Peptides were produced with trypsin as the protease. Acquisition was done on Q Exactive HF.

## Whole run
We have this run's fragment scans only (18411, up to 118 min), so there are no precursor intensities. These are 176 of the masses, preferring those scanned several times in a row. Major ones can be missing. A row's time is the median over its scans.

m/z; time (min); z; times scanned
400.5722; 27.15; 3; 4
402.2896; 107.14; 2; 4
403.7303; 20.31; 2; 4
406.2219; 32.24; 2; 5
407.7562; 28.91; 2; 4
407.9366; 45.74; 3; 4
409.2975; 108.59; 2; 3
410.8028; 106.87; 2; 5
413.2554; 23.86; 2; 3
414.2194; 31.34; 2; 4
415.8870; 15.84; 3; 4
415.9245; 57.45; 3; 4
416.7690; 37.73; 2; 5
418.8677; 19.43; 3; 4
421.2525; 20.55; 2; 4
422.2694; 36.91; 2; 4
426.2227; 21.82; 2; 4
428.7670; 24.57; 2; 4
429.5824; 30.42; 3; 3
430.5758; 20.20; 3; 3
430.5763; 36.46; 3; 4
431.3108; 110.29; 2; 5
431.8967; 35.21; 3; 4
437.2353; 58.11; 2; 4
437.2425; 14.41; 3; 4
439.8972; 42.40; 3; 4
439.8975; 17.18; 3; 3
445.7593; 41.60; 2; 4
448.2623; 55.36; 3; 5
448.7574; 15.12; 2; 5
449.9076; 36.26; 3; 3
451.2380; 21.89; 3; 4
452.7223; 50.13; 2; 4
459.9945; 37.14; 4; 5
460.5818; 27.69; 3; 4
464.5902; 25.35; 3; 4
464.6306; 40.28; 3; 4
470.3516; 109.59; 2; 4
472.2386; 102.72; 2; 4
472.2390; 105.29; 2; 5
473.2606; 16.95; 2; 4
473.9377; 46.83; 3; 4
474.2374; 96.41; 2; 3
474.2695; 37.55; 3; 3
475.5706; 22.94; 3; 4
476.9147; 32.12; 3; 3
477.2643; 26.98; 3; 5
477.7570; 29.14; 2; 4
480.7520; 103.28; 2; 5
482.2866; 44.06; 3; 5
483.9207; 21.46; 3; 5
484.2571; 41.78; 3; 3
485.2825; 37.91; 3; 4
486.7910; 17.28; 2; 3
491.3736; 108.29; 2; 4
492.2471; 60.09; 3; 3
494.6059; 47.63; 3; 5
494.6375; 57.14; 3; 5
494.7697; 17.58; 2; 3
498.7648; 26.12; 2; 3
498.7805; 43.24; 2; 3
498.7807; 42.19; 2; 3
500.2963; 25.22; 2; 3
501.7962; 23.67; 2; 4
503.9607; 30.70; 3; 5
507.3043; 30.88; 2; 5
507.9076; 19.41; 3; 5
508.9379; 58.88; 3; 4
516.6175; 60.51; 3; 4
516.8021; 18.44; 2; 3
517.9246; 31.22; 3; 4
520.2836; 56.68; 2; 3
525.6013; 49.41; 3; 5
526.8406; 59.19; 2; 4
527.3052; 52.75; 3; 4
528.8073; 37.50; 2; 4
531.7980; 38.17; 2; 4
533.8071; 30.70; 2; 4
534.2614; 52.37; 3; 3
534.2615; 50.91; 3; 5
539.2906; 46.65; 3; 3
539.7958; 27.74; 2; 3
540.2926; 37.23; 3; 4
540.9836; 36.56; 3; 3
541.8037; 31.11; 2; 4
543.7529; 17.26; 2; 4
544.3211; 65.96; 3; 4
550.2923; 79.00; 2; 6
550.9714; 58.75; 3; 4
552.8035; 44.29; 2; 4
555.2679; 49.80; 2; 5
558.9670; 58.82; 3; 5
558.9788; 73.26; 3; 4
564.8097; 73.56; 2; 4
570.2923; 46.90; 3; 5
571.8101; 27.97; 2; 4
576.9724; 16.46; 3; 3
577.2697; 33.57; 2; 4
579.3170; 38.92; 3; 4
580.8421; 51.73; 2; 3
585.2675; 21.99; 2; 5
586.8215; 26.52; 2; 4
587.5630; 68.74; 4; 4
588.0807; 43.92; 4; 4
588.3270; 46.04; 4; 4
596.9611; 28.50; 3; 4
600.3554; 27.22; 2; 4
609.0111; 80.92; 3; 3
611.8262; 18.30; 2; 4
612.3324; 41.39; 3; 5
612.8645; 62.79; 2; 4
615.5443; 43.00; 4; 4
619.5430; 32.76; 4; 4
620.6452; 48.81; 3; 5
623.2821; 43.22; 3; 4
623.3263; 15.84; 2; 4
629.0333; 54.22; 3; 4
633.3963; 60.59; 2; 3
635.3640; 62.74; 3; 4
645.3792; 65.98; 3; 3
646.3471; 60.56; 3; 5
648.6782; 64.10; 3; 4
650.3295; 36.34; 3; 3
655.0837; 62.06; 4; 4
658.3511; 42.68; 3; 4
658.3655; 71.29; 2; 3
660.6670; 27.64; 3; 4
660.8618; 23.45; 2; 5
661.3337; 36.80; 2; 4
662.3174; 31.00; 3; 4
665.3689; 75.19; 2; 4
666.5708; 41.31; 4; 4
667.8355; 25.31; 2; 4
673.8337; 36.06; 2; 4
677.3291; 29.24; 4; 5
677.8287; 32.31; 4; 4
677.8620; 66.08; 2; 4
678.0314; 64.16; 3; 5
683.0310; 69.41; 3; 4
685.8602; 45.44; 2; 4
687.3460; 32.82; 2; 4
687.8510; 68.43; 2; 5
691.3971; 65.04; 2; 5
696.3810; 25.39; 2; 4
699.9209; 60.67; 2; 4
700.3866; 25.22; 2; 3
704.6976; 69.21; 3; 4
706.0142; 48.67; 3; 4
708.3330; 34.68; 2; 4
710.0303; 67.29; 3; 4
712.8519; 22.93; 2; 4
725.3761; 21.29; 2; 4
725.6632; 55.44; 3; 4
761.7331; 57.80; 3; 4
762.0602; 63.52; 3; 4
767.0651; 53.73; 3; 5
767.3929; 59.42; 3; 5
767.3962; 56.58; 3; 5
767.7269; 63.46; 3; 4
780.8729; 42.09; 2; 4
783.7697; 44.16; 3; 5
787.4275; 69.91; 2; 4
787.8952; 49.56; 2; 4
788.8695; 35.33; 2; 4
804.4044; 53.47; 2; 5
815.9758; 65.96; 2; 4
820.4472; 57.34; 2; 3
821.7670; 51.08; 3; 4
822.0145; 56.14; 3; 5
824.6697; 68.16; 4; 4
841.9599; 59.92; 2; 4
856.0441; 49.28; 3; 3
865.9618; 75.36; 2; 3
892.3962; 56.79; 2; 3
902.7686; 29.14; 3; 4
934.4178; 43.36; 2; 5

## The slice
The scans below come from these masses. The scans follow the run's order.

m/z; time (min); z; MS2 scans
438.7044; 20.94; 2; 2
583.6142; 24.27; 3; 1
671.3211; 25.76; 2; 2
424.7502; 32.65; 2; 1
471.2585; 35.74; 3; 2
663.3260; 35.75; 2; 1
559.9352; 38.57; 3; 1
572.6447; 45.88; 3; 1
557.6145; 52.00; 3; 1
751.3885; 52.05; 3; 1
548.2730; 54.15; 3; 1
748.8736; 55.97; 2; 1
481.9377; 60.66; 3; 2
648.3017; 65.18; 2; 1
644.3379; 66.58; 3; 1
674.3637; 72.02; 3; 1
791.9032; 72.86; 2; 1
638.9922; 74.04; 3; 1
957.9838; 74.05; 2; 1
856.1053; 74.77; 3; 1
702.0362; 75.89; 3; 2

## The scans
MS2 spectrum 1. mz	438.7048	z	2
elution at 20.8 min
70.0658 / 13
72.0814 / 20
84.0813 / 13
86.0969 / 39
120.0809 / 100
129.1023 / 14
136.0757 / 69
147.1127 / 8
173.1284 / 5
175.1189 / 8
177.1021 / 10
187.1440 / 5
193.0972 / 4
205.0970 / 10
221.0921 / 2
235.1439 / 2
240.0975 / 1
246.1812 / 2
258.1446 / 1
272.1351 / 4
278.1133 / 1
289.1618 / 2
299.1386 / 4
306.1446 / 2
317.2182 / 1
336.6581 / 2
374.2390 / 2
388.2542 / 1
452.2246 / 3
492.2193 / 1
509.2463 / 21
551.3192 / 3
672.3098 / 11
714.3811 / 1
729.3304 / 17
Ions assigned: 120.0809 (imm. F), 136.0757 (imm. Y), 509.2463 (y4), 729.3304 (y6), 672.3098 (y5), 177.1021 (a2), 205.0970 (b2), 175.1189 (y1), 193.0972 (int GY-CO), 272.1351 (y2-NH3), 452.2246 (y3), 221.0921 (int GY), 289.1618 (y2), 336.6581 (y5++), 492.2193 (y4-NH3), 278.1133 (int YN)
Ranked matches: {"FGYGYNR": "99%"}

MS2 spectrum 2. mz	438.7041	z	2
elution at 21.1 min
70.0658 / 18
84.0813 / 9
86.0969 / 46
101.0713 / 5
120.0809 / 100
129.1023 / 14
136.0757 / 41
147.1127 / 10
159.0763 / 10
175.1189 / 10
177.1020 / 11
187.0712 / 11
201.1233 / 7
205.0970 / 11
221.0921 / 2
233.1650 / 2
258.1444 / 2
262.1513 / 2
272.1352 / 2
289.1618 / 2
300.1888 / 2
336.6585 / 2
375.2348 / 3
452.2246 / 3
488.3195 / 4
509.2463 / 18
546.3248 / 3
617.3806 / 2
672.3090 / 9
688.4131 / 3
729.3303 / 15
Same precursor as scan 1 and at about the same time. Shared peaks include scan 1's b2, y1, y2, y3, y4, y5, y5++ and y6.
Ions assigned: 120.0809 (imm. F), 136.0757 (imm. Y), 509.2463 (y4), 729.3303 (y6), 177.1020 (a2), 205.0970 (b2), 175.1189 (y1), 672.3090 (y5), 452.2246 (y3), 272.1352 (y2-NH3), 289.1618 (y2), 336.6585 (y5++), 221.0921 (int GY)
Ranked matches: {"FGYGYNR": "99%"}

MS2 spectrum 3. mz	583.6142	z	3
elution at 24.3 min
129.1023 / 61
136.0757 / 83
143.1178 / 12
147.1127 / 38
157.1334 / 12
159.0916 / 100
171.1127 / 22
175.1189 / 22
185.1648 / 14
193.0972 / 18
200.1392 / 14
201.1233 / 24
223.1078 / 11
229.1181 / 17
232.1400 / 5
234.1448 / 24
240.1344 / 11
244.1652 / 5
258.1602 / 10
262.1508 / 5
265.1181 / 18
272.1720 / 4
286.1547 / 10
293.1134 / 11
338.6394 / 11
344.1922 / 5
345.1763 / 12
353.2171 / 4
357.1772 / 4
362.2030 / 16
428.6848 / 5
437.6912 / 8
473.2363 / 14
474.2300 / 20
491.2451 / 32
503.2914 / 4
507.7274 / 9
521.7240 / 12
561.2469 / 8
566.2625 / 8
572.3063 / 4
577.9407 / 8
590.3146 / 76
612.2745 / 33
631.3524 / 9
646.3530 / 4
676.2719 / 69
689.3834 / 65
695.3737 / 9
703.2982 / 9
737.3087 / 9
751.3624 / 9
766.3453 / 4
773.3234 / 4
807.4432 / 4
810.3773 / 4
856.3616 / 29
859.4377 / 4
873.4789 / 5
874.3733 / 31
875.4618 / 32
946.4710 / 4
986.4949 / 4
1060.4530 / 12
Ions assigned: 159.0916 (imm. W), 590.3146 (y5), 676.2719 (b5), 689.3834 (y6), 129.1023 (y1-H2O), 147.1127 (y1), 612.2745 (b5-CH4SO), 875.4618 (y7), 491.2451 (y4), 874.3733 (b7), 856.3616 (b7-H2O), 234.1448 (y2), 201.1233 (int VE-CO), 229.1181 (int VE), 362.2030 (y3), 473.2363 (y4-H2O), 521.7240 (b8-H2O++), 1060.4530 (b8), 345.1763 (y3-NH3), 338.6394 (b5++), 258.1602 (int WV-CO), 286.1547 (int WV), 437.6912 (b7++), 561.2469 (b4), 577.9407 (precursor-NH3+++), 344.1922 (y3-H2O), 428.6848 (b7-H2O++), 357.1772 (int VEQ), 810.3773 (b7-CH4SO), 572.3063 (y5-H2O), 773.3234 (b6)
Ranked matches: {"M[Oxidation]RQEDPTWVVEQSK": "99%"}

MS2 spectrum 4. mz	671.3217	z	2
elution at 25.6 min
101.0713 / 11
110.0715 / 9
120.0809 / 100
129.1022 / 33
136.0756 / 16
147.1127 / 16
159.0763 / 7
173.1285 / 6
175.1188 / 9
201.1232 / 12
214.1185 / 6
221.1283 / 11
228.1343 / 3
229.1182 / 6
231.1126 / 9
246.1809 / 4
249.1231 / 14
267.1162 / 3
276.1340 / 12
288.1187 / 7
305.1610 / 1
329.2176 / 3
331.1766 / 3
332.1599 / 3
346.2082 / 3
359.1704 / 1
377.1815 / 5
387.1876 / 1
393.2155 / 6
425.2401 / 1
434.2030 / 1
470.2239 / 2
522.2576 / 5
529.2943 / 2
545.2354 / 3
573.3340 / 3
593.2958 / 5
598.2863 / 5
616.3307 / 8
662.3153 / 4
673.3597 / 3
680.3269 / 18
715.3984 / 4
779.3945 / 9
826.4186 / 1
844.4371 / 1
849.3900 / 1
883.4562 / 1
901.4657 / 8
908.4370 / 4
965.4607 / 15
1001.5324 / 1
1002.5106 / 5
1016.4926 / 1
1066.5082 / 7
Ions assigned: 120.0809 (imm. F), 129.1022 (y1-H2O), 680.3269 (y6), 147.1127 (y1), 965.4607 (y9), 249.1231 (int FT), 276.1340 (b3), 201.1232 (int EV-CO), 221.1283 (int FT-CO), 101.0713 (a2), 231.1126 (int FT-H2O), 779.3945 (y7), 901.4657 (y9-CH4SO), 616.3307 (y6-CH4SO), 288.1187 (int TGE), 159.0763 (int TG), 1066.5082 (y10), 229.1182 (int EV), 393.2155 (y3), 522.2576 (y4), 377.1815 (b4), 1002.5106 (y10-CH4SO), 593.2958 (y5), 598.2863 (y11-H2O++), 908.4370 (y8), 662.3153 (b7), 246.1809 (y2), 715.3984 (y7-CH4SO), 545.2354 (b6-H2O), 329.2176 (y3-CH4SO), 529.2943 (y5-CH4SO), 434.2030 (b5), 359.1704 (b4-H2O), 844.4371 (y8-CH4SO), 387.1876 (int TGEV)
Ranked matches: {"GAFTGEVSAEM[Oxidation]VK": "99%"}

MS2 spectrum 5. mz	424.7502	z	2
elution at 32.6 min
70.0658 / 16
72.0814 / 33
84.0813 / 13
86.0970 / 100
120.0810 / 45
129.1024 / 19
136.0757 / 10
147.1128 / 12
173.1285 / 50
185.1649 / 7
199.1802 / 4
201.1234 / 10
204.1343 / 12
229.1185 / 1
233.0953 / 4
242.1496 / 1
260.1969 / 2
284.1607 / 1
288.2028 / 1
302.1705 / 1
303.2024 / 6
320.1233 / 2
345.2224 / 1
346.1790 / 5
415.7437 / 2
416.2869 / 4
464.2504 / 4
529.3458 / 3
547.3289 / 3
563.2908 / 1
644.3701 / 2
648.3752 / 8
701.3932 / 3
Ions assigned: 86.0970 (imm. L/I), 173.1285 (a2), 72.0814 (imm. V), 129.1024 (y1-H2O), 84.0813 (imm. K-NH3), 147.1128 (y1), 204.1343 (y2), 201.1234 (b2), 648.3752 (y6), 303.2024 (y3), 346.1790 (int LTM), 233.0953 (int TM), 416.2869 (y4), 547.3289 (y5), 415.7437 (precursor-H2O++), 302.1705 (b3), 284.1607 (b3-H2O)
Ranked matches: {"SLTMLVGK": "95%"}

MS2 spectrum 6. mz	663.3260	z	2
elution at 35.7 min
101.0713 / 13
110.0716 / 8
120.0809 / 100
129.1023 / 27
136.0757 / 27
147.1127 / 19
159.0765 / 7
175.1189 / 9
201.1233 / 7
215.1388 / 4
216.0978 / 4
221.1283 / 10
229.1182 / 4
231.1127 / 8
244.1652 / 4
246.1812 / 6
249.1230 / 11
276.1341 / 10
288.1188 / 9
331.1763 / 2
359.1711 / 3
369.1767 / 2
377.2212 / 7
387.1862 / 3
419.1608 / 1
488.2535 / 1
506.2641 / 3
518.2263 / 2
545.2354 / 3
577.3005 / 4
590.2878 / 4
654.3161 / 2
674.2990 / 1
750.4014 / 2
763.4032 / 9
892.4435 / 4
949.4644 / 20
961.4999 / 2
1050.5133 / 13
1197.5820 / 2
Relative to scan 4, this peptide measures about 15.99 Da lighter. Recurring here: scan 4's b3, y1 and y2. Shifted by that mass: scan 4's y3 to 377.2212, y4 to 506.2641, y5 to 577.3005, y7 to 763.4032, y8 to 892.4435.
Ions assigned: 120.0809 (imm. F), 129.1023 (y1-H2O), 949.4644 (y9), 147.1127 (y1), 1050.5133 (y10), 101.0713 (a2), 249.1230 (int FT), 221.1283 (int FT-CO), 276.1341 (b3), 763.4032 (y7), 288.1188 (int TGE), 231.1127 (int FT-H2O), 201.1233 (int EV-CO), 159.0765 (int TG), 377.2212 (y3), 246.1812 (y2), 577.3005 (y5), 229.1182 (int EV), 892.4435 (y8), 590.2878 (y11-H2O++), 545.2354 (b6-H2O), 387.1862 (int TGEV), 359.1711 (b4-H2O), 506.2641 (y4), 1197.5820 (y11), 654.3161 (precursor-H2O++), 419.1608 (int SAEM), 488.2535 (y4-H2O)
Ranked matches: {"GAFTGEVSAEMVK": "99%"}

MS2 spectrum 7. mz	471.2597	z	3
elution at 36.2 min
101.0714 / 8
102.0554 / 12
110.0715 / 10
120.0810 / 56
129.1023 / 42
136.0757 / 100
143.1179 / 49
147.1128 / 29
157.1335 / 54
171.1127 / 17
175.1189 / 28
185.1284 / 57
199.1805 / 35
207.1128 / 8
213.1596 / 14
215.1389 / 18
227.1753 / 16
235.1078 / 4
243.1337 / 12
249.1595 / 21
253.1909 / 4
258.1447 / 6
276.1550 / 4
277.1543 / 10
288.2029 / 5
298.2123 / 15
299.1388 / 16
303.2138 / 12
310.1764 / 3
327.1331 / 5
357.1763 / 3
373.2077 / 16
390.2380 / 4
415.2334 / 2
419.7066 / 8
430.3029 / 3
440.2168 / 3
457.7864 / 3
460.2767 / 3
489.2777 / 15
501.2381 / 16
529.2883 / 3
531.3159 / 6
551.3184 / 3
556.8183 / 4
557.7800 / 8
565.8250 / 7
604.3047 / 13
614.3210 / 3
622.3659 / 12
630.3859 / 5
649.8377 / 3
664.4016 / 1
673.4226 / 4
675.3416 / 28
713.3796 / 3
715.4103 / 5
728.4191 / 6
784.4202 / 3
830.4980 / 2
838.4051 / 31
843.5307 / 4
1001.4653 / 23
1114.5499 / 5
Ions assigned: 136.0757 (imm. Y), 185.1284 (b2), 157.1335 (a2), 199.1805 (int LL-CO), 838.4051 (y7), 675.3416 (y6), 175.1189 (y1), 1001.4653 (y8), 249.1595 (int LY-CO), 501.2381 (y8++), 299.1388 (int YY-CO), 227.1753 (int LL), 298.2123 (b3), 489.2777 (y4), 604.3047 (y5), 303.2138 (y2), 102.0554 (imm. E), 277.1543 (int LY), 419.7066 (y7++), 557.7800 (y9++), 207.1128 (int YA-CO), 258.1447 (int EK), 1114.5499 (y9), 327.1331 (int YY), 235.1078 (int YA), 390.2380 (int LLY), 614.3210 (y10++), 649.8377 (y11++), 440.2168 (int LYY), 415.2334 (y3-NH3)
Ranked matches: {"IALLYYADGEKR": "99%"}

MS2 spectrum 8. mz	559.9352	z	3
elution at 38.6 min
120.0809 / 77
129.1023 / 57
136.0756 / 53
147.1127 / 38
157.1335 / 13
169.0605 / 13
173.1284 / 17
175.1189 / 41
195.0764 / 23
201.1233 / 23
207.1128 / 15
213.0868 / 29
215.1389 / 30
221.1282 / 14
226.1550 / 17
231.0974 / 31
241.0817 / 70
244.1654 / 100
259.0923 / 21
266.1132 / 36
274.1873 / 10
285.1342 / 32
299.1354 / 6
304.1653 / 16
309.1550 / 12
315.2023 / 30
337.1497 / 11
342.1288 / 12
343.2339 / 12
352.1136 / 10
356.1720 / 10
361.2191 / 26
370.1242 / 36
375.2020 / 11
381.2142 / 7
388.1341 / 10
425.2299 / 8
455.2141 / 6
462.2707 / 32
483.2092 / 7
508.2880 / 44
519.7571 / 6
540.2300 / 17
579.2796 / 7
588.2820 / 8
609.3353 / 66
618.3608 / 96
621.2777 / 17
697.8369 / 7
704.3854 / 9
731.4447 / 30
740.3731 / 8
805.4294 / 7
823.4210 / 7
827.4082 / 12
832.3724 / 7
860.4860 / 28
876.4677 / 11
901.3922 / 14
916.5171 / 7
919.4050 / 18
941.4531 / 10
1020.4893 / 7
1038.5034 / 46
Ions assigned: 120.0809 (imm. F), 609.3353 (y5), 1038.5034 (y9), 508.2880 (y4), 175.1189 (y1), 266.1132 (b3-H2O), 361.2191 (y3), 919.4050 (b9-H2O), 621.2777 (b6-H2O), 169.0605 (b2-H2O), 827.4082 (y7), 337.1497 (b4-H2O), 356.1720 (int AFH), 941.4531 (y8), 274.1873 (y2), 588.2820 (y10++), 740.3731 (y6), 1020.4893 (y9-H2O), 579.2796 (y10-H2O++), 832.3724 (b8-H2O), 519.7571 (y9++), 299.1354 (int PNS)
Ranked matches: {"EGPAFHPNSMTFSVR with an M+1 precursor": "99%"}

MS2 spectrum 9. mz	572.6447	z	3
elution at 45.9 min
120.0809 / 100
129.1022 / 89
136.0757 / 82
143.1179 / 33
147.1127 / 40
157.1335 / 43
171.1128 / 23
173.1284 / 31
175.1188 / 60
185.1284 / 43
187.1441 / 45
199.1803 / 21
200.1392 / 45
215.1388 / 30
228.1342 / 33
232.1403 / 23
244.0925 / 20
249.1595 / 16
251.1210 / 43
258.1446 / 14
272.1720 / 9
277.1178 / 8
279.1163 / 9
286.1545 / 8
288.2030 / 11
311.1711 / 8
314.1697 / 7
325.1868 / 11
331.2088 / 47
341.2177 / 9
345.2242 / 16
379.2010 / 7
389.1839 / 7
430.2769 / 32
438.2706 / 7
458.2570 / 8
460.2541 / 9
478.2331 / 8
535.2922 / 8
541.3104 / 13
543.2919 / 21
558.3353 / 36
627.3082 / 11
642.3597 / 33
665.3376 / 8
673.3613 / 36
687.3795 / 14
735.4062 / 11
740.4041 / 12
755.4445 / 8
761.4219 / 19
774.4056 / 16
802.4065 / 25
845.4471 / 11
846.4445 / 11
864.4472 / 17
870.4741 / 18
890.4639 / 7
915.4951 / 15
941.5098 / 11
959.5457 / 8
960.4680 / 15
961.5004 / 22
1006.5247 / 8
Ions assigned: 175.1188 (y1), 331.2088 (y3), 558.3353 (y5), 673.3613 (y6), 642.3597 (b5), 430.2769 (y4), 232.1403 (y2), 543.2919 (b4), 870.4741 (b7), 774.4056 (y7), 960.4680 (y9), 258.1446 (b2), 541.3104 (y5-NH3), 941.5098 (b8), 846.4445 (y8 iso1), 845.4471 (y8), 755.4445 (b6)
Ranked matches: {"KEWVVIDATDQVVGR with an M+1 precursor": "99%"}

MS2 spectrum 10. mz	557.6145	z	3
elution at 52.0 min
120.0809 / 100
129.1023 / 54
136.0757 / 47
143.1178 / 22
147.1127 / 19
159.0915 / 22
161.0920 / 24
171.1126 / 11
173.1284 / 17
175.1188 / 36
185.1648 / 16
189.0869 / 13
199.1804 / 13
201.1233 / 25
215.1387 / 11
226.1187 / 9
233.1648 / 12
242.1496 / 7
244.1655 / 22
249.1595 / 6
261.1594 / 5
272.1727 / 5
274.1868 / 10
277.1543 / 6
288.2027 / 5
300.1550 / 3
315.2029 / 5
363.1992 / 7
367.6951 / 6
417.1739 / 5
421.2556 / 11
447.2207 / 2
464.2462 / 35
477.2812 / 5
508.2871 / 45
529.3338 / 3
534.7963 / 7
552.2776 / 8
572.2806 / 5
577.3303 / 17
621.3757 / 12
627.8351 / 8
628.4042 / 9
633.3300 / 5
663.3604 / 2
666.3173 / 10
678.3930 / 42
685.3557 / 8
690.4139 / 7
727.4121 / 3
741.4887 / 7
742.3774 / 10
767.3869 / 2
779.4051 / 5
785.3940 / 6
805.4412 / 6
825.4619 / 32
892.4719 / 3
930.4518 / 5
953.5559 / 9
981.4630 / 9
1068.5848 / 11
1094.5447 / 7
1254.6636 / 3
Ions assigned: 120.0809 (imm. F), 508.2871 (y4), 678.3930 (y6), 175.1188 (y1), 825.4619 (y7), 201.1233 (int IS), 161.0920 (a2), 143.1178 (int GI-CO), 159.0915 (imm. W), 173.1284 (int IS-CO), 189.0869 (b2), 621.3757 (y5), 171.1126 (int GI), 421.2556 (y3), 1068.5848 (y9), 274.1868 (y2), 953.5559 (y8), 627.8351 (y10++), 534.7963 (y9++), 785.3940 (y13++), 477.2812 (y8++), 417.1739 (b4), 1254.6636 (y10)
Ranked matches: {"TSNNWDKFGISFVR": "99%"}

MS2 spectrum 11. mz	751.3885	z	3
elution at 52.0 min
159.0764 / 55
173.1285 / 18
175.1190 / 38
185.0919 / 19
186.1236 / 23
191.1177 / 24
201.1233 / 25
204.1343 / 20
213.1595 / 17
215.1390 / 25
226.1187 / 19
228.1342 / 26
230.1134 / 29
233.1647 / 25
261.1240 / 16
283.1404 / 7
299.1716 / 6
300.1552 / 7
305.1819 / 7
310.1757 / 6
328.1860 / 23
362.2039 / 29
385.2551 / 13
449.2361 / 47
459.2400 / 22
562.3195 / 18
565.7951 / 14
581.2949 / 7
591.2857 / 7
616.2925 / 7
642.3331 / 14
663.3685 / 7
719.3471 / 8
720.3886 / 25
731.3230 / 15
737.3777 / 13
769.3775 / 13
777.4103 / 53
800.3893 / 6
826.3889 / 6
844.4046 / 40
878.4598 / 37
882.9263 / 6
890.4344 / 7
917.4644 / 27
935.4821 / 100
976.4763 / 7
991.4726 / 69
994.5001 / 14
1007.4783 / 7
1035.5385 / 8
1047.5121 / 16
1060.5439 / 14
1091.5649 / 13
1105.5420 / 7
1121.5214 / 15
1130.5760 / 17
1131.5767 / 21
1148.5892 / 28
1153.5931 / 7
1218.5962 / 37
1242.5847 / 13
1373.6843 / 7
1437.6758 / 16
Ions assigned: 935.4821 (y11), 991.4726 (b9), 159.0764 (int GT), 777.4103 (y9), 449.2361 (y5), 844.4046 (b8), 1218.5962 (b12), 878.4598 (y10), 362.2039 (y4), 1148.5892 (y14), 917.4644 (y11-H2O), 228.1342 (int IGG), 720.3886 (y8), 215.1390 (int TI), 201.1233 (int IS), 186.1236 (y2-H2O), 328.1860 (int VDI), 459.2400 (y11-H2O++), 1131.5767 (y14-H2O iso1), 204.1343 (y2), 562.3195 (y6), 173.1285 (int IS-CO), 1130.5760 (y14-H2O), 731.3230 (b7), 1060.5439 (y23-NH3++), 565.7951 (y14-H2O++), 1091.5649 (y13), 581.2949 (b11++), 663.3685 (y7), 616.2925 (b6), 305.1819 (y3), 826.3889 (b8-H2O)
Ranked matches: {"DTDGKVDIFIGGVGTGGTISGTGK": "99%"}

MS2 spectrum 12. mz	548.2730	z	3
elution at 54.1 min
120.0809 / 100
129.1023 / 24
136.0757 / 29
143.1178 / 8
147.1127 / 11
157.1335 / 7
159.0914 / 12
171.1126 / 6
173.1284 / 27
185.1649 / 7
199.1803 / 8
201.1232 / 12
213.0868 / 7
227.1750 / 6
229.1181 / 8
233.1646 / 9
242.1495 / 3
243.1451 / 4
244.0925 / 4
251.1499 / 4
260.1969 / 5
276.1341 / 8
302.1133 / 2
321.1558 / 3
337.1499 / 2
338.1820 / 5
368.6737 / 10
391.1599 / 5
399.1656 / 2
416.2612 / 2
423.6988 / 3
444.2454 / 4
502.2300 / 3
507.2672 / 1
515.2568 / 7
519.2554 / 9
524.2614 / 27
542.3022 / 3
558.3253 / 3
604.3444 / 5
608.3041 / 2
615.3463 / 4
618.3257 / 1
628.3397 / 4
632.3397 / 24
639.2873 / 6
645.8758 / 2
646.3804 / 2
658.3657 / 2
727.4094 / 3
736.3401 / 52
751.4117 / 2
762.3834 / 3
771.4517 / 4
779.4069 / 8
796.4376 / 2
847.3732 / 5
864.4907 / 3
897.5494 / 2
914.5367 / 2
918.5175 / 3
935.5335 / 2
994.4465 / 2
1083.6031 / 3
Ions assigned: 120.0809 (imm. F), 736.3401 (y5), 136.0757 (imm. Y), 524.2614 (y3), 632.3397 (b5), 159.0914 (imm. W), 368.6737 (y5++), 519.2554 (b4), 779.4069 (b6), 276.1341 (int FQ), 213.0868 (int PD), 639.2873 (y4), 604.3444 (a5), 391.1599 (int NEF), 338.1820 (y2), 847.3732 (y6-NH3), 244.0925 (int NE), 243.1451 (b2), 762.3834 (b6-NH3), 321.1558 (y2-NH3), 502.2300 (b4-NH3), 423.6988 (y6-H2O++), 399.1656 (int PDW), 751.4117 (a6), 302.1133 (int DW), 994.4465 (y7-NH3)
Ranked matches: {"KNEFIFQPDWYR": "99%"}
Probably mixed in: IKDLFSPIVLPENR/3 at m/z 547.65, with 515.2568 (y4), 628.3397 (y5), 727.4094 (y6), 914.5367 (b8)

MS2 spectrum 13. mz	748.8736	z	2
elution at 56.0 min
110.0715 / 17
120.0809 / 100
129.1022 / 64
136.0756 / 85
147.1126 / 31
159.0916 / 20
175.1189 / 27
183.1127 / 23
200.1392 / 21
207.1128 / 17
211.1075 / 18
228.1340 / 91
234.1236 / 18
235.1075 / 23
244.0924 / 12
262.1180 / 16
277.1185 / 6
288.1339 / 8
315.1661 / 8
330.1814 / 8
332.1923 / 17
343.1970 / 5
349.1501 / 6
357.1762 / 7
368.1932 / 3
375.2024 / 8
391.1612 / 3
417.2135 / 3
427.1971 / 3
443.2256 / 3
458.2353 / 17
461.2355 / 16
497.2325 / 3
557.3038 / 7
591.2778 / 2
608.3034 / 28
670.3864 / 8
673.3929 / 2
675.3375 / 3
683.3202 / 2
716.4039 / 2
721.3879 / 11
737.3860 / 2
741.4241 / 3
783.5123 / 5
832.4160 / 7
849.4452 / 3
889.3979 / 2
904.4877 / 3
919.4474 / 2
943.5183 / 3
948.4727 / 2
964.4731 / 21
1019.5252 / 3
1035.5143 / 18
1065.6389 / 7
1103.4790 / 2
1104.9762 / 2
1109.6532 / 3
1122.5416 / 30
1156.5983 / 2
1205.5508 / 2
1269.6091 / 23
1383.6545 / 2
Ions assigned: 120.0809 (imm. F), 228.1340 (b2), 129.1022 (y1-H2O), 147.1126 (y1), 1122.5416 (y10), 608.3034 (y5), 1269.6091 (y11), 235.1075 (int FS), 200.1392 (a2), 964.4731 (y8), 234.1236 (int NF-CO), 211.1075 (b2-NH3), 1035.5143 (y9), 332.1923 (y3), 207.1128 (int FS-CO), 461.2355 (y4), 262.1180 (int NF), 244.0924 (int DQ), 721.3879 (y6), 315.1661 (y3-NH3), 375.2024 (b3), 357.1762 (int DQI), 832.4160 (y7-NH3), 277.1185 (int FE), 349.1501 (int NFS), 849.4452 (y7), 391.1612 (int FEN), 443.2256 (y4-H2O), 683.3202 (y12-H2O++), 591.2778 (y5-NH3), 1383.6545 (y12)
Ranked matches: {"INFSADQIFENAK": "90%"}

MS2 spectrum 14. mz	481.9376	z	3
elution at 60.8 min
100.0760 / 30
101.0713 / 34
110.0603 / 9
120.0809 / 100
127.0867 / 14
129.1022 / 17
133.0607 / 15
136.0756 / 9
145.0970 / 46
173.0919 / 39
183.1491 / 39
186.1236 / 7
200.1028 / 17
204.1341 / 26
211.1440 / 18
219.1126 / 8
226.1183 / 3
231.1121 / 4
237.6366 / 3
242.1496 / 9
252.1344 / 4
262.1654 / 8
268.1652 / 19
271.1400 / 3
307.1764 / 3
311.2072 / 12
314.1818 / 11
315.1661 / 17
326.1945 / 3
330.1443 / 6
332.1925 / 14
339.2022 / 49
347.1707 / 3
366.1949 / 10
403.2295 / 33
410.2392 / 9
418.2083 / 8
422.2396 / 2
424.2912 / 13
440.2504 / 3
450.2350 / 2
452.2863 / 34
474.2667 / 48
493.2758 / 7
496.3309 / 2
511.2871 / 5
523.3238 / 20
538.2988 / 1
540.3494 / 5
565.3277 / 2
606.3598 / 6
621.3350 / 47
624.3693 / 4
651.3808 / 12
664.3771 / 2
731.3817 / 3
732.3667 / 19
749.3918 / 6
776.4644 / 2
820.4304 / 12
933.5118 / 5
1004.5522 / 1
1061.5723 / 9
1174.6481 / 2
Ions assigned: 120.0809 (imm. F), 339.2022 (int PLGA), 474.2667 (y5), 621.3350 (y6), 145.0970 (a2), 183.1491 (int PL-CO), 173.0919 (b2), 101.0713 (imm. Q), 452.2863 (int PLGAI), 403.2295 (y4), 204.1341 (y2), 523.3238 (int PLGAIA), 732.3667 (y7-NH3), 268.1652 (int PLG), 211.1440 (int PL), 200.1028 (int AQ), 129.1022 (y1-H2O), 315.1661 (y3-NH3), 332.1925 (y3), 820.4304 (y8), 314.1818 (y3-H2O), 1061.5723 (y11), 242.1496 (a3), 219.1126 (int FA), 418.2083 (int AQFA), 493.2758 (b6-H2O), 186.1236 (y2-H2O), 749.3918 (y7), 606.3598 (b7-H2O), 511.2871 (b6), 933.5118 (y9), 624.3693 (b7), 252.1344 (b3-H2O), 271.1400 (int AAQ), 347.1707 (int AQF), 237.6366 (y5++), 440.2504 (b5), 1174.6481 (y12), 422.2396 (b5-H2O), 1004.5522 (y10)
Ranked matches: {"ATPLGAIAQFAAQGK": "99%"}

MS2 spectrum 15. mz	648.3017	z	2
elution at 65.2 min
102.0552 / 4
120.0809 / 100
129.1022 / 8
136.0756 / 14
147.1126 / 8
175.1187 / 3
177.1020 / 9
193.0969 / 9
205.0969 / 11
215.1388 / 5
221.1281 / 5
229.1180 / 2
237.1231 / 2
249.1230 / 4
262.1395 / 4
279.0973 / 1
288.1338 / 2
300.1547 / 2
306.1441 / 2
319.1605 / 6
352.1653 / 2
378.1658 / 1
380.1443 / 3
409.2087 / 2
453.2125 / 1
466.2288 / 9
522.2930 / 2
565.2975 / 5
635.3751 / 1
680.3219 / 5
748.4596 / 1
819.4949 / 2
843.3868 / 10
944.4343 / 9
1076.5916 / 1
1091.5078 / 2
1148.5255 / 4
Ions assigned: 120.0809 (imm. F), 136.0756 (imm. Y), 205.0969 (b2), 843.3868 (y7), 466.2288 (y4), 944.4343 (y8), 177.1020 (a2), 129.1022 (y1-H2O), 147.1126 (y1), 319.1605 (y3), 680.3219 (y6), 565.2975 (y5), 221.1281 (int FT-CO), 1148.5255 (y10), 249.1230 (int FT), 262.1395 (y2), 380.1443 (int TYD), 306.1441 (int GFT), 1091.5078 (y9), 352.1653 (b3), 288.1338 (int GFT-H2O), 279.0973 (int YD), 378.1658 (int YDV), 453.2125 (b4)
Ranked matches: {"FGFTYDVFGDK": "99%"}

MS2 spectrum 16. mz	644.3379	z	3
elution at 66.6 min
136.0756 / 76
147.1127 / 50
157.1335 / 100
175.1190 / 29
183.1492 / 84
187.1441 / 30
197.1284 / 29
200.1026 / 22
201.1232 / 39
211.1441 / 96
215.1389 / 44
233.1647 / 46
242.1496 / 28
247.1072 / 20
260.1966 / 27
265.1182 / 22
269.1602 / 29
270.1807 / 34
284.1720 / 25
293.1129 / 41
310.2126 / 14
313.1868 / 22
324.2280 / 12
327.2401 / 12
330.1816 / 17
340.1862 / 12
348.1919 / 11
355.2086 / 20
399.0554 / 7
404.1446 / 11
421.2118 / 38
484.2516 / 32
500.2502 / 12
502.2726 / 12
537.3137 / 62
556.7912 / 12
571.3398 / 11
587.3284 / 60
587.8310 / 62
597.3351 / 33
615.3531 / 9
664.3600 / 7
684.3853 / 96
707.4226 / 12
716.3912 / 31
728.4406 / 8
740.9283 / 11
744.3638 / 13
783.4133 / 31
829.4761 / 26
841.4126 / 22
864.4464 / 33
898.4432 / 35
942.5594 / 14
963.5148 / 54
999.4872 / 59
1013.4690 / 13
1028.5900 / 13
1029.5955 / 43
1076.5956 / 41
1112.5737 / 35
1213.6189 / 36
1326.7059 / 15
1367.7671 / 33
Ions assigned: 157.1335 (a2), 136.0756 (imm. Y), 999.4872 (y8), 147.1127 (y1), 1213.6189 (y10), 898.4432 (y7), 1112.5737 (y9), 597.3351 (y5), 484.2516 (y4), 783.4133 (y6), 284.1720 (y2), 313.1868 (b3), 355.2086 (y3), 1326.7059 (y11), 500.2502 (y8++), 556.7912 (y9++)
Ranked matches: {"LAQYELTLTDWIEAHK": "99%"}

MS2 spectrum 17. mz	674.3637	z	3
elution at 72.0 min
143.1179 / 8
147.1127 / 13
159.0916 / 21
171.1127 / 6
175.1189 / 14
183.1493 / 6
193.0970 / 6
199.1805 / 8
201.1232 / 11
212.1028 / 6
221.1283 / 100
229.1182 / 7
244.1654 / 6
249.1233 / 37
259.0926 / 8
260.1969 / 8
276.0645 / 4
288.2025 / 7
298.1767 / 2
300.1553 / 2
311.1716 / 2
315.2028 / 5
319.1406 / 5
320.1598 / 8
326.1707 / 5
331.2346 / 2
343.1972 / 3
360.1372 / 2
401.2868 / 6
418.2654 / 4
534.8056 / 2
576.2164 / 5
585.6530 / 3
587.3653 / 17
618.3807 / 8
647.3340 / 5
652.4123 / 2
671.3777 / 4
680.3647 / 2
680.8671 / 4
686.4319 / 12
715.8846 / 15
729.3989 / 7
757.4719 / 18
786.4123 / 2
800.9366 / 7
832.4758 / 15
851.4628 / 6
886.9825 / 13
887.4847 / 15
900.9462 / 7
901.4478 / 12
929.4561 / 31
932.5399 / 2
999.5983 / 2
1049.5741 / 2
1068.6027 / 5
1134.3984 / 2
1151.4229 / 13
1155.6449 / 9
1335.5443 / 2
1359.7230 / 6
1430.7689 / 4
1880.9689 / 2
Ions assigned: 221.1283 (a2), 249.1233 (b2), 832.4758 (y8), 715.8846 (y14++), 887.4847 (y18++ iso1), 147.1127 (y1), 886.9825 (y18++), 201.1232 (y4-NH3++), 1155.6449 (y11), 618.3807 (y6), 260.1969 (y2), 143.1179 (int GI-CO), 320.1598 (b3), 800.9366 (y16++), 851.4628 (y17++), 1359.7230 (y13), 171.1127 (int GI), 1068.6027 (y10), 418.2654 (y4), 1430.7689 (y14), 680.8671 (y13++ iso1), 343.1972 (int ATGI), 331.2346 (y3), 680.3647 (y13++), 534.8056 (y10++)
Ranked matches: {"TFATGIAGFSHVVDSISAIK": "99%"}

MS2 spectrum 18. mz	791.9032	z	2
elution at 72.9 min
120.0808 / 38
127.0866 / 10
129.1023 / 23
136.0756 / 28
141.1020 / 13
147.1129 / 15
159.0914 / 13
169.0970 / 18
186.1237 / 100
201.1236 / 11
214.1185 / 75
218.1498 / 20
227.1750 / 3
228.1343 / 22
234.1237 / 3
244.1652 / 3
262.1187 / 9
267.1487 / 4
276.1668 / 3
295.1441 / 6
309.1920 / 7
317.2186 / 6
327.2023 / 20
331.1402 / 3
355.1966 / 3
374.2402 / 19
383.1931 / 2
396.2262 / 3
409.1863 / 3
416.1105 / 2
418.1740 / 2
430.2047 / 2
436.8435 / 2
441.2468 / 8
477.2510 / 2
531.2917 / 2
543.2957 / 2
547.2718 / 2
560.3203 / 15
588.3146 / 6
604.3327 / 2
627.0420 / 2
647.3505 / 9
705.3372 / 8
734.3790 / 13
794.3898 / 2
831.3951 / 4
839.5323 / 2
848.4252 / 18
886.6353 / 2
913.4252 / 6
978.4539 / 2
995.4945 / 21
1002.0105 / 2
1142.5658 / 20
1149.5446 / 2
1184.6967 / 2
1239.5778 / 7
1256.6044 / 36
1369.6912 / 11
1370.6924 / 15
Ions assigned: 186.1237 (a2), 214.1185 (b2), 120.0808 (imm. F), 1256.6044 (y11), 129.1023 (y1-H2O), 228.1343 (int LN), 995.4945 (y9), 327.2023 (b3), 1142.5658 (y10), 218.1498 (y2), 374.2402 (y4), 848.4252 (y8), 560.3203 (y5), 1370.6924 (y12 iso1), 147.1129 (y1), 159.0914 (imm. W), 734.3790 (y7), 201.1236 (y2-NH3), 1369.6912 (y12), 647.3505 (y6), 262.1187 (int NF), 441.2468 (b4), 1239.5778 (y11-NH3), 309.1920 (b3-H2O), 295.1441 (int FF), 317.2186 (y3), 588.3146 (b5), 267.1487 (int FF-CO), 831.3951 (y8-NH3), 234.1237 (int NF-CO), 331.1402 (int SWG), 409.1863 (int NFF), 543.2957 (y5-NH3), 418.1740 (int SSWG)
Ranked matches: {"NVLNFFNSSWGVAK": "99%"}

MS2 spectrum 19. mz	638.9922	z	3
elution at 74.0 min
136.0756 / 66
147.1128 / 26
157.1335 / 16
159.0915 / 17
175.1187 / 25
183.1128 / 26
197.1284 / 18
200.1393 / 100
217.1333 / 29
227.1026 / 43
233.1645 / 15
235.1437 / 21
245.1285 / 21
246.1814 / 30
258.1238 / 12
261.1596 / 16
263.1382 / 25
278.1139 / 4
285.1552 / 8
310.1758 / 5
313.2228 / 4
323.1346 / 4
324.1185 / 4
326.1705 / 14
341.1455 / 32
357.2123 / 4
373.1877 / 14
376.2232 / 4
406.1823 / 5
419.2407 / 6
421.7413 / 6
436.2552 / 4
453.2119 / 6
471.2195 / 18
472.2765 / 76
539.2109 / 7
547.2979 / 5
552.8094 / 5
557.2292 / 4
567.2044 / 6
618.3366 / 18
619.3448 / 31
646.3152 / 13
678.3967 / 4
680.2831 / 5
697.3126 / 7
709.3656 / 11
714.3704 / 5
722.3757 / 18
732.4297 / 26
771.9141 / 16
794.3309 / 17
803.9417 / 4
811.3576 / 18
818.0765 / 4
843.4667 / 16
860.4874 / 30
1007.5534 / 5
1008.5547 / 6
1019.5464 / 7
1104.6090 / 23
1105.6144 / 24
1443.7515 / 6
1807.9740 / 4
Ions assigned: 200.1393 (a2), 472.2765 (y4), 227.1026 (int PE), 341.1455 (int PEN), 619.3448 (y5), 246.1814 (y2), 860.4874 (y7), 217.1333 (int PF-CO), 147.1128 (y1), 732.4297 (y6), 1105.6144 (y9 iso1), 1104.6090 (y9), 245.1285 (int PF), 811.3576 (b8), 471.2195 (b5), 794.3309 (b8-NH3), 843.4667 (y7-NH3), 261.1596 (int IF), 233.1645 (int IF-CO), 373.1877 (int PFQ), 326.1705 (int PEV), 285.1552 (b3), 697.3126 (b7), 421.7413 (y7-H2O++), 453.2119 (b5-H2O), 1008.5547 (y8 iso1), 552.8094 (y9++), 1007.5534 (y8), 310.1758 (y5++), 680.2831 (b7-NH3), 714.3704 (y12-NH3++), 357.2123 (y3-H2O), 323.1346 (int PEN-H2O)
Ranked matches: {"NLGADPENPFQIFPEVK": "99%"}

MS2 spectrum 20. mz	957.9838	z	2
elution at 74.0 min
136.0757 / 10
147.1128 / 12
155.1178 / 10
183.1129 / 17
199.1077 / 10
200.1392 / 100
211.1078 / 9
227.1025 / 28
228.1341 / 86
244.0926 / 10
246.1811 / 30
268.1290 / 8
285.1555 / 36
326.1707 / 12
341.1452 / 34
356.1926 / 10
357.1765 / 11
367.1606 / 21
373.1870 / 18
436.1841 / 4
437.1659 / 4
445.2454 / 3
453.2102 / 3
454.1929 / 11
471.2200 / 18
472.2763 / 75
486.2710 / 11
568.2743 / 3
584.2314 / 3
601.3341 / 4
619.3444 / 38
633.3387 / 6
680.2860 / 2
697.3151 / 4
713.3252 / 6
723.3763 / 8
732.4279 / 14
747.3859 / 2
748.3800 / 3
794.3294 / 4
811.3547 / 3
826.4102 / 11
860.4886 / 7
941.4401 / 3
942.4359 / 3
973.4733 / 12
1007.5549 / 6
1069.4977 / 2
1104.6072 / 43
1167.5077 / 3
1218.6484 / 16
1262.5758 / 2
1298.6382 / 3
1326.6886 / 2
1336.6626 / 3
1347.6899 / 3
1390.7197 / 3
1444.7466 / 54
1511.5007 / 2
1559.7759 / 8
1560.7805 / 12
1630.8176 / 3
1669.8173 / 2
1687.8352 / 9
The same neutral mass as scan 19, at another charge and at about the same time. The peaks in common include that scan's y1, y2, y4, y5, y6, y7, y8 and y9.
Ions assigned: 200.1392 (a2), 228.1341 (b2), 472.2763 (y4), 1444.7466 (y12), 1104.6072 (y9), 619.3444 (y5), 285.1555 (b3), 341.1452 (int PEN), 246.1811 (y2), 227.1025 (int PE), 471.2200 (b5), 373.1870 (int PFQ), 1218.6484 (y10), 732.4279 (y6), 326.1707 (int PEV), 147.1128 (y1), 1560.7805 (y13 iso1), 454.1929 (b5-NH3), 357.1765 (int LGAD), 486.2710 (int PFQI), 356.1926 (b4), 244.0926 (int EN), 199.1077 (int PE-CO), 211.1078 (b2-NH3), 1687.8352 (y15), 1559.7759 (y13), 268.1290 (b3-NH3), 860.4886 (y7), 713.3252 (int PENPFQ), 633.3387 (int PFQIF), 1007.5549 (y8), 794.3294 (b8-NH3), 697.3151 (b7), 601.3341 (y5-H2O), 453.2102 (b5-H2O), 1347.6899 (y11), 811.3547 (b8), 1630.8176 (y14), 568.2743 (b6), 680.2860 (b7-NH3)
Ranked matches: {"NLGADPENPFQIFPEVK": "99%"}

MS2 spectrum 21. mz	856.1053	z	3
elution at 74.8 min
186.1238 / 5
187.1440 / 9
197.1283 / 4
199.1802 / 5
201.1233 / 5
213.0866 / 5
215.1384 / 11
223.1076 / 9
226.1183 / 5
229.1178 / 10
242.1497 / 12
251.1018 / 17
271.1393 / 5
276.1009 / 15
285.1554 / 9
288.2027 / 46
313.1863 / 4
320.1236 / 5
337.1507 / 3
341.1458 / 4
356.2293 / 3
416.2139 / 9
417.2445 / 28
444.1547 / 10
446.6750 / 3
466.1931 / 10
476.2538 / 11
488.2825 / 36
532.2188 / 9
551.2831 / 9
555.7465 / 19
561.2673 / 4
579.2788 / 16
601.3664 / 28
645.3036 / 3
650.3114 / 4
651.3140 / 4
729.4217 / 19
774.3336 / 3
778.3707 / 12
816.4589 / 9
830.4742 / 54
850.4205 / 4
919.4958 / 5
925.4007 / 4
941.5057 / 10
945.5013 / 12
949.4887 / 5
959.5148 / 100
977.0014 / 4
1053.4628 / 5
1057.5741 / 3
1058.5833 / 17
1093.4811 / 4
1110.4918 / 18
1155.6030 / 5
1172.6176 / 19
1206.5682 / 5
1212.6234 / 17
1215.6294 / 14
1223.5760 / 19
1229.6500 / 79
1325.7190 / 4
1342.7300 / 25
Ions assigned: 959.5148 (y8), 1229.6500 (y11), 830.4742 (y7), 288.2027 (y2), 488.2825 (y4), 601.3664 (y5), 417.2445 (y3), 1342.7300 (y12), 729.4217 (y6), 1172.6176 (y10), 1223.5760 (b11), 1110.4918 (b10), 1058.5833 (y9), 1212.6234 (y11-NH3), 251.1018 (b2), 579.2788 (b5), 276.1009 (int QM[Oxidation]), 778.3707 (b7), 242.1497 (int QL), 466.1931 (b4), 229.1178 (int VE), 941.5057 (y8-H2O), 285.1554 (int IGN), 551.2831 (a5), 223.1076 (a2), 416.2139 (int SSQL), 201.1233 (int VE-CO), 949.4887 (y17-H2O++), 1155.6030 (y10-NH3), 320.1236 (b3-H2O), 1053.4628 (b9), 271.1393 (int GNV), 313.1863 (int QLA), 561.2673 (b5-H2O), 925.4007 (b8), 1325.7190 (y12-NH3), 651.3140 (b6 iso1), 650.3114 (b6)
Ranked matches: {"YSSQLAQM[Oxidation]QGLIGNVETQLAEIR with an M+1 precursor": "99%"}

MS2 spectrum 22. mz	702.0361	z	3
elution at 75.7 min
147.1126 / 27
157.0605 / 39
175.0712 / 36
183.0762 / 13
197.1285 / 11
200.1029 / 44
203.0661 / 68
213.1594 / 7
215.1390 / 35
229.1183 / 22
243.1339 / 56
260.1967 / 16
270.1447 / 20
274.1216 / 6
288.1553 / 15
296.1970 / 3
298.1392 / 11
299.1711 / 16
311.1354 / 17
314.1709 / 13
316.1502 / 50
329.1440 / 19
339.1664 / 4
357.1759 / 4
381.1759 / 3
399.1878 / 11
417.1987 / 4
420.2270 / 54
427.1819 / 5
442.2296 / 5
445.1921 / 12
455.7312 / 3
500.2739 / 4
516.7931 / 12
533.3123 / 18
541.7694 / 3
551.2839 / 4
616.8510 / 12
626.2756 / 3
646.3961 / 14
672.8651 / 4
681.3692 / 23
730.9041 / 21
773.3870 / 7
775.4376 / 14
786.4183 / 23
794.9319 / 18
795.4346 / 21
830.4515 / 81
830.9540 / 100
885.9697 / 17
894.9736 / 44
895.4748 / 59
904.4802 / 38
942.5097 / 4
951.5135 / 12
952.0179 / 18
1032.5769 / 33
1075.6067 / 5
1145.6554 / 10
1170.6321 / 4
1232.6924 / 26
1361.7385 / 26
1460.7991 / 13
Ions assigned: 830.9540 (y14++ iso1), 830.4515 (y14++), 203.0661 (b2), 895.4748 (y15++ iso1), 243.1339 (int LE), 420.2270 (y3), 316.1502 (b3), 894.9736 (y15++), 200.1029 (int AQ), 904.4802 (y7), 175.0712 (a2), 215.1390 (int LE-CO), 1032.5769 (y8), 147.1126 (y1), 1361.7385 (y11), 1232.6924 (y10), 786.4183 (y13-NH3++), 681.3692 (y11++), 229.1183 (int DL), 795.4346 (y13++ iso1), 730.9041 (y12++), 329.1440 (int EAQ), 533.3123 (y4), 952.0179 (y16++ iso1), 794.9319 (y13++), 885.9697 (y15-H2O++), 311.1354 (int EAQ-H2O), 299.1711 (int AQV), 260.1967 (y2), 288.1553 (a3), 775.4376 (y6), 646.3961 (y5), 1460.7991 (y12), 314.1709 (int LEA), 516.7931 (y8++), 951.5135 (y16++), 445.1921 (b4), 616.8510 (y10++), 298.1392 (b3-H2O), 1145.6554 (y9), 274.1216 (int IC[Carbamidomethyl]), 427.1819 (b4-H2O), 442.2296 (int LEAQ), 500.2739 (int LKEE), 942.5097 (y16-H2O++), 357.1759 (int QVE), 339.1664 (int QVE-H2O), 417.1987 (a4), 626.2756 (b6-H2O)
Ranked matches: {"SDLEAQVESLKEELIC[Carbamidomethyl]LK": "50%", "SDLEAQVESLKEELLC[Carbamidomethyl]LK": "50%"}

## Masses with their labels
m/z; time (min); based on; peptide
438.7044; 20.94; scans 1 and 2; FGYGYNR
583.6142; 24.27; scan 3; M[Oxidation]RQEDPTWVVEQSK
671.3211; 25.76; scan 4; GAFTGEVSAEM[Oxidation]VK
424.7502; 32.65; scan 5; SLTMLVGK
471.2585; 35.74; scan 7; IALLYYADGEKR
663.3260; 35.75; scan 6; GAFTGEVSAEMVK
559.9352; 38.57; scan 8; EGPAFHPNSMTFSVR with an M+1 precursor
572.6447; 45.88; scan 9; KEWVVIDATDQVVGR with an M+1 precursor
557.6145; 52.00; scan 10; TSNNWDKFGISFVR
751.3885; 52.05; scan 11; DTDGKVDIFIGGVGTGGTISGTGK
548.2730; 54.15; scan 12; KNEFIFQPDWYR
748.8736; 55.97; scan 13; INFSADQIFENAK
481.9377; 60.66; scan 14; ATPLGAIAQFAAQGK
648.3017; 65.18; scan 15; FGFTYDVFGDK
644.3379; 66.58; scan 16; LAQYELTLTDWIEAHK
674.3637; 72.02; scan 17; TFATGIAGFSHVVDSISAIK
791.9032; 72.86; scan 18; NVLNFFNSSWGVAK
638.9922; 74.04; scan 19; NLGADPENPFQIFPEVK
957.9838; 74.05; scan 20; NLGADPENPFQIFPEVK
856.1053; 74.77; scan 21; YSSQLAQM[Oxidation]QGLIGNVETQLAEIR with an M+1 precursor
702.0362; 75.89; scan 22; SDLEAQVESLKEELIC[Carbamidomethyl]LK (I or L uncertain)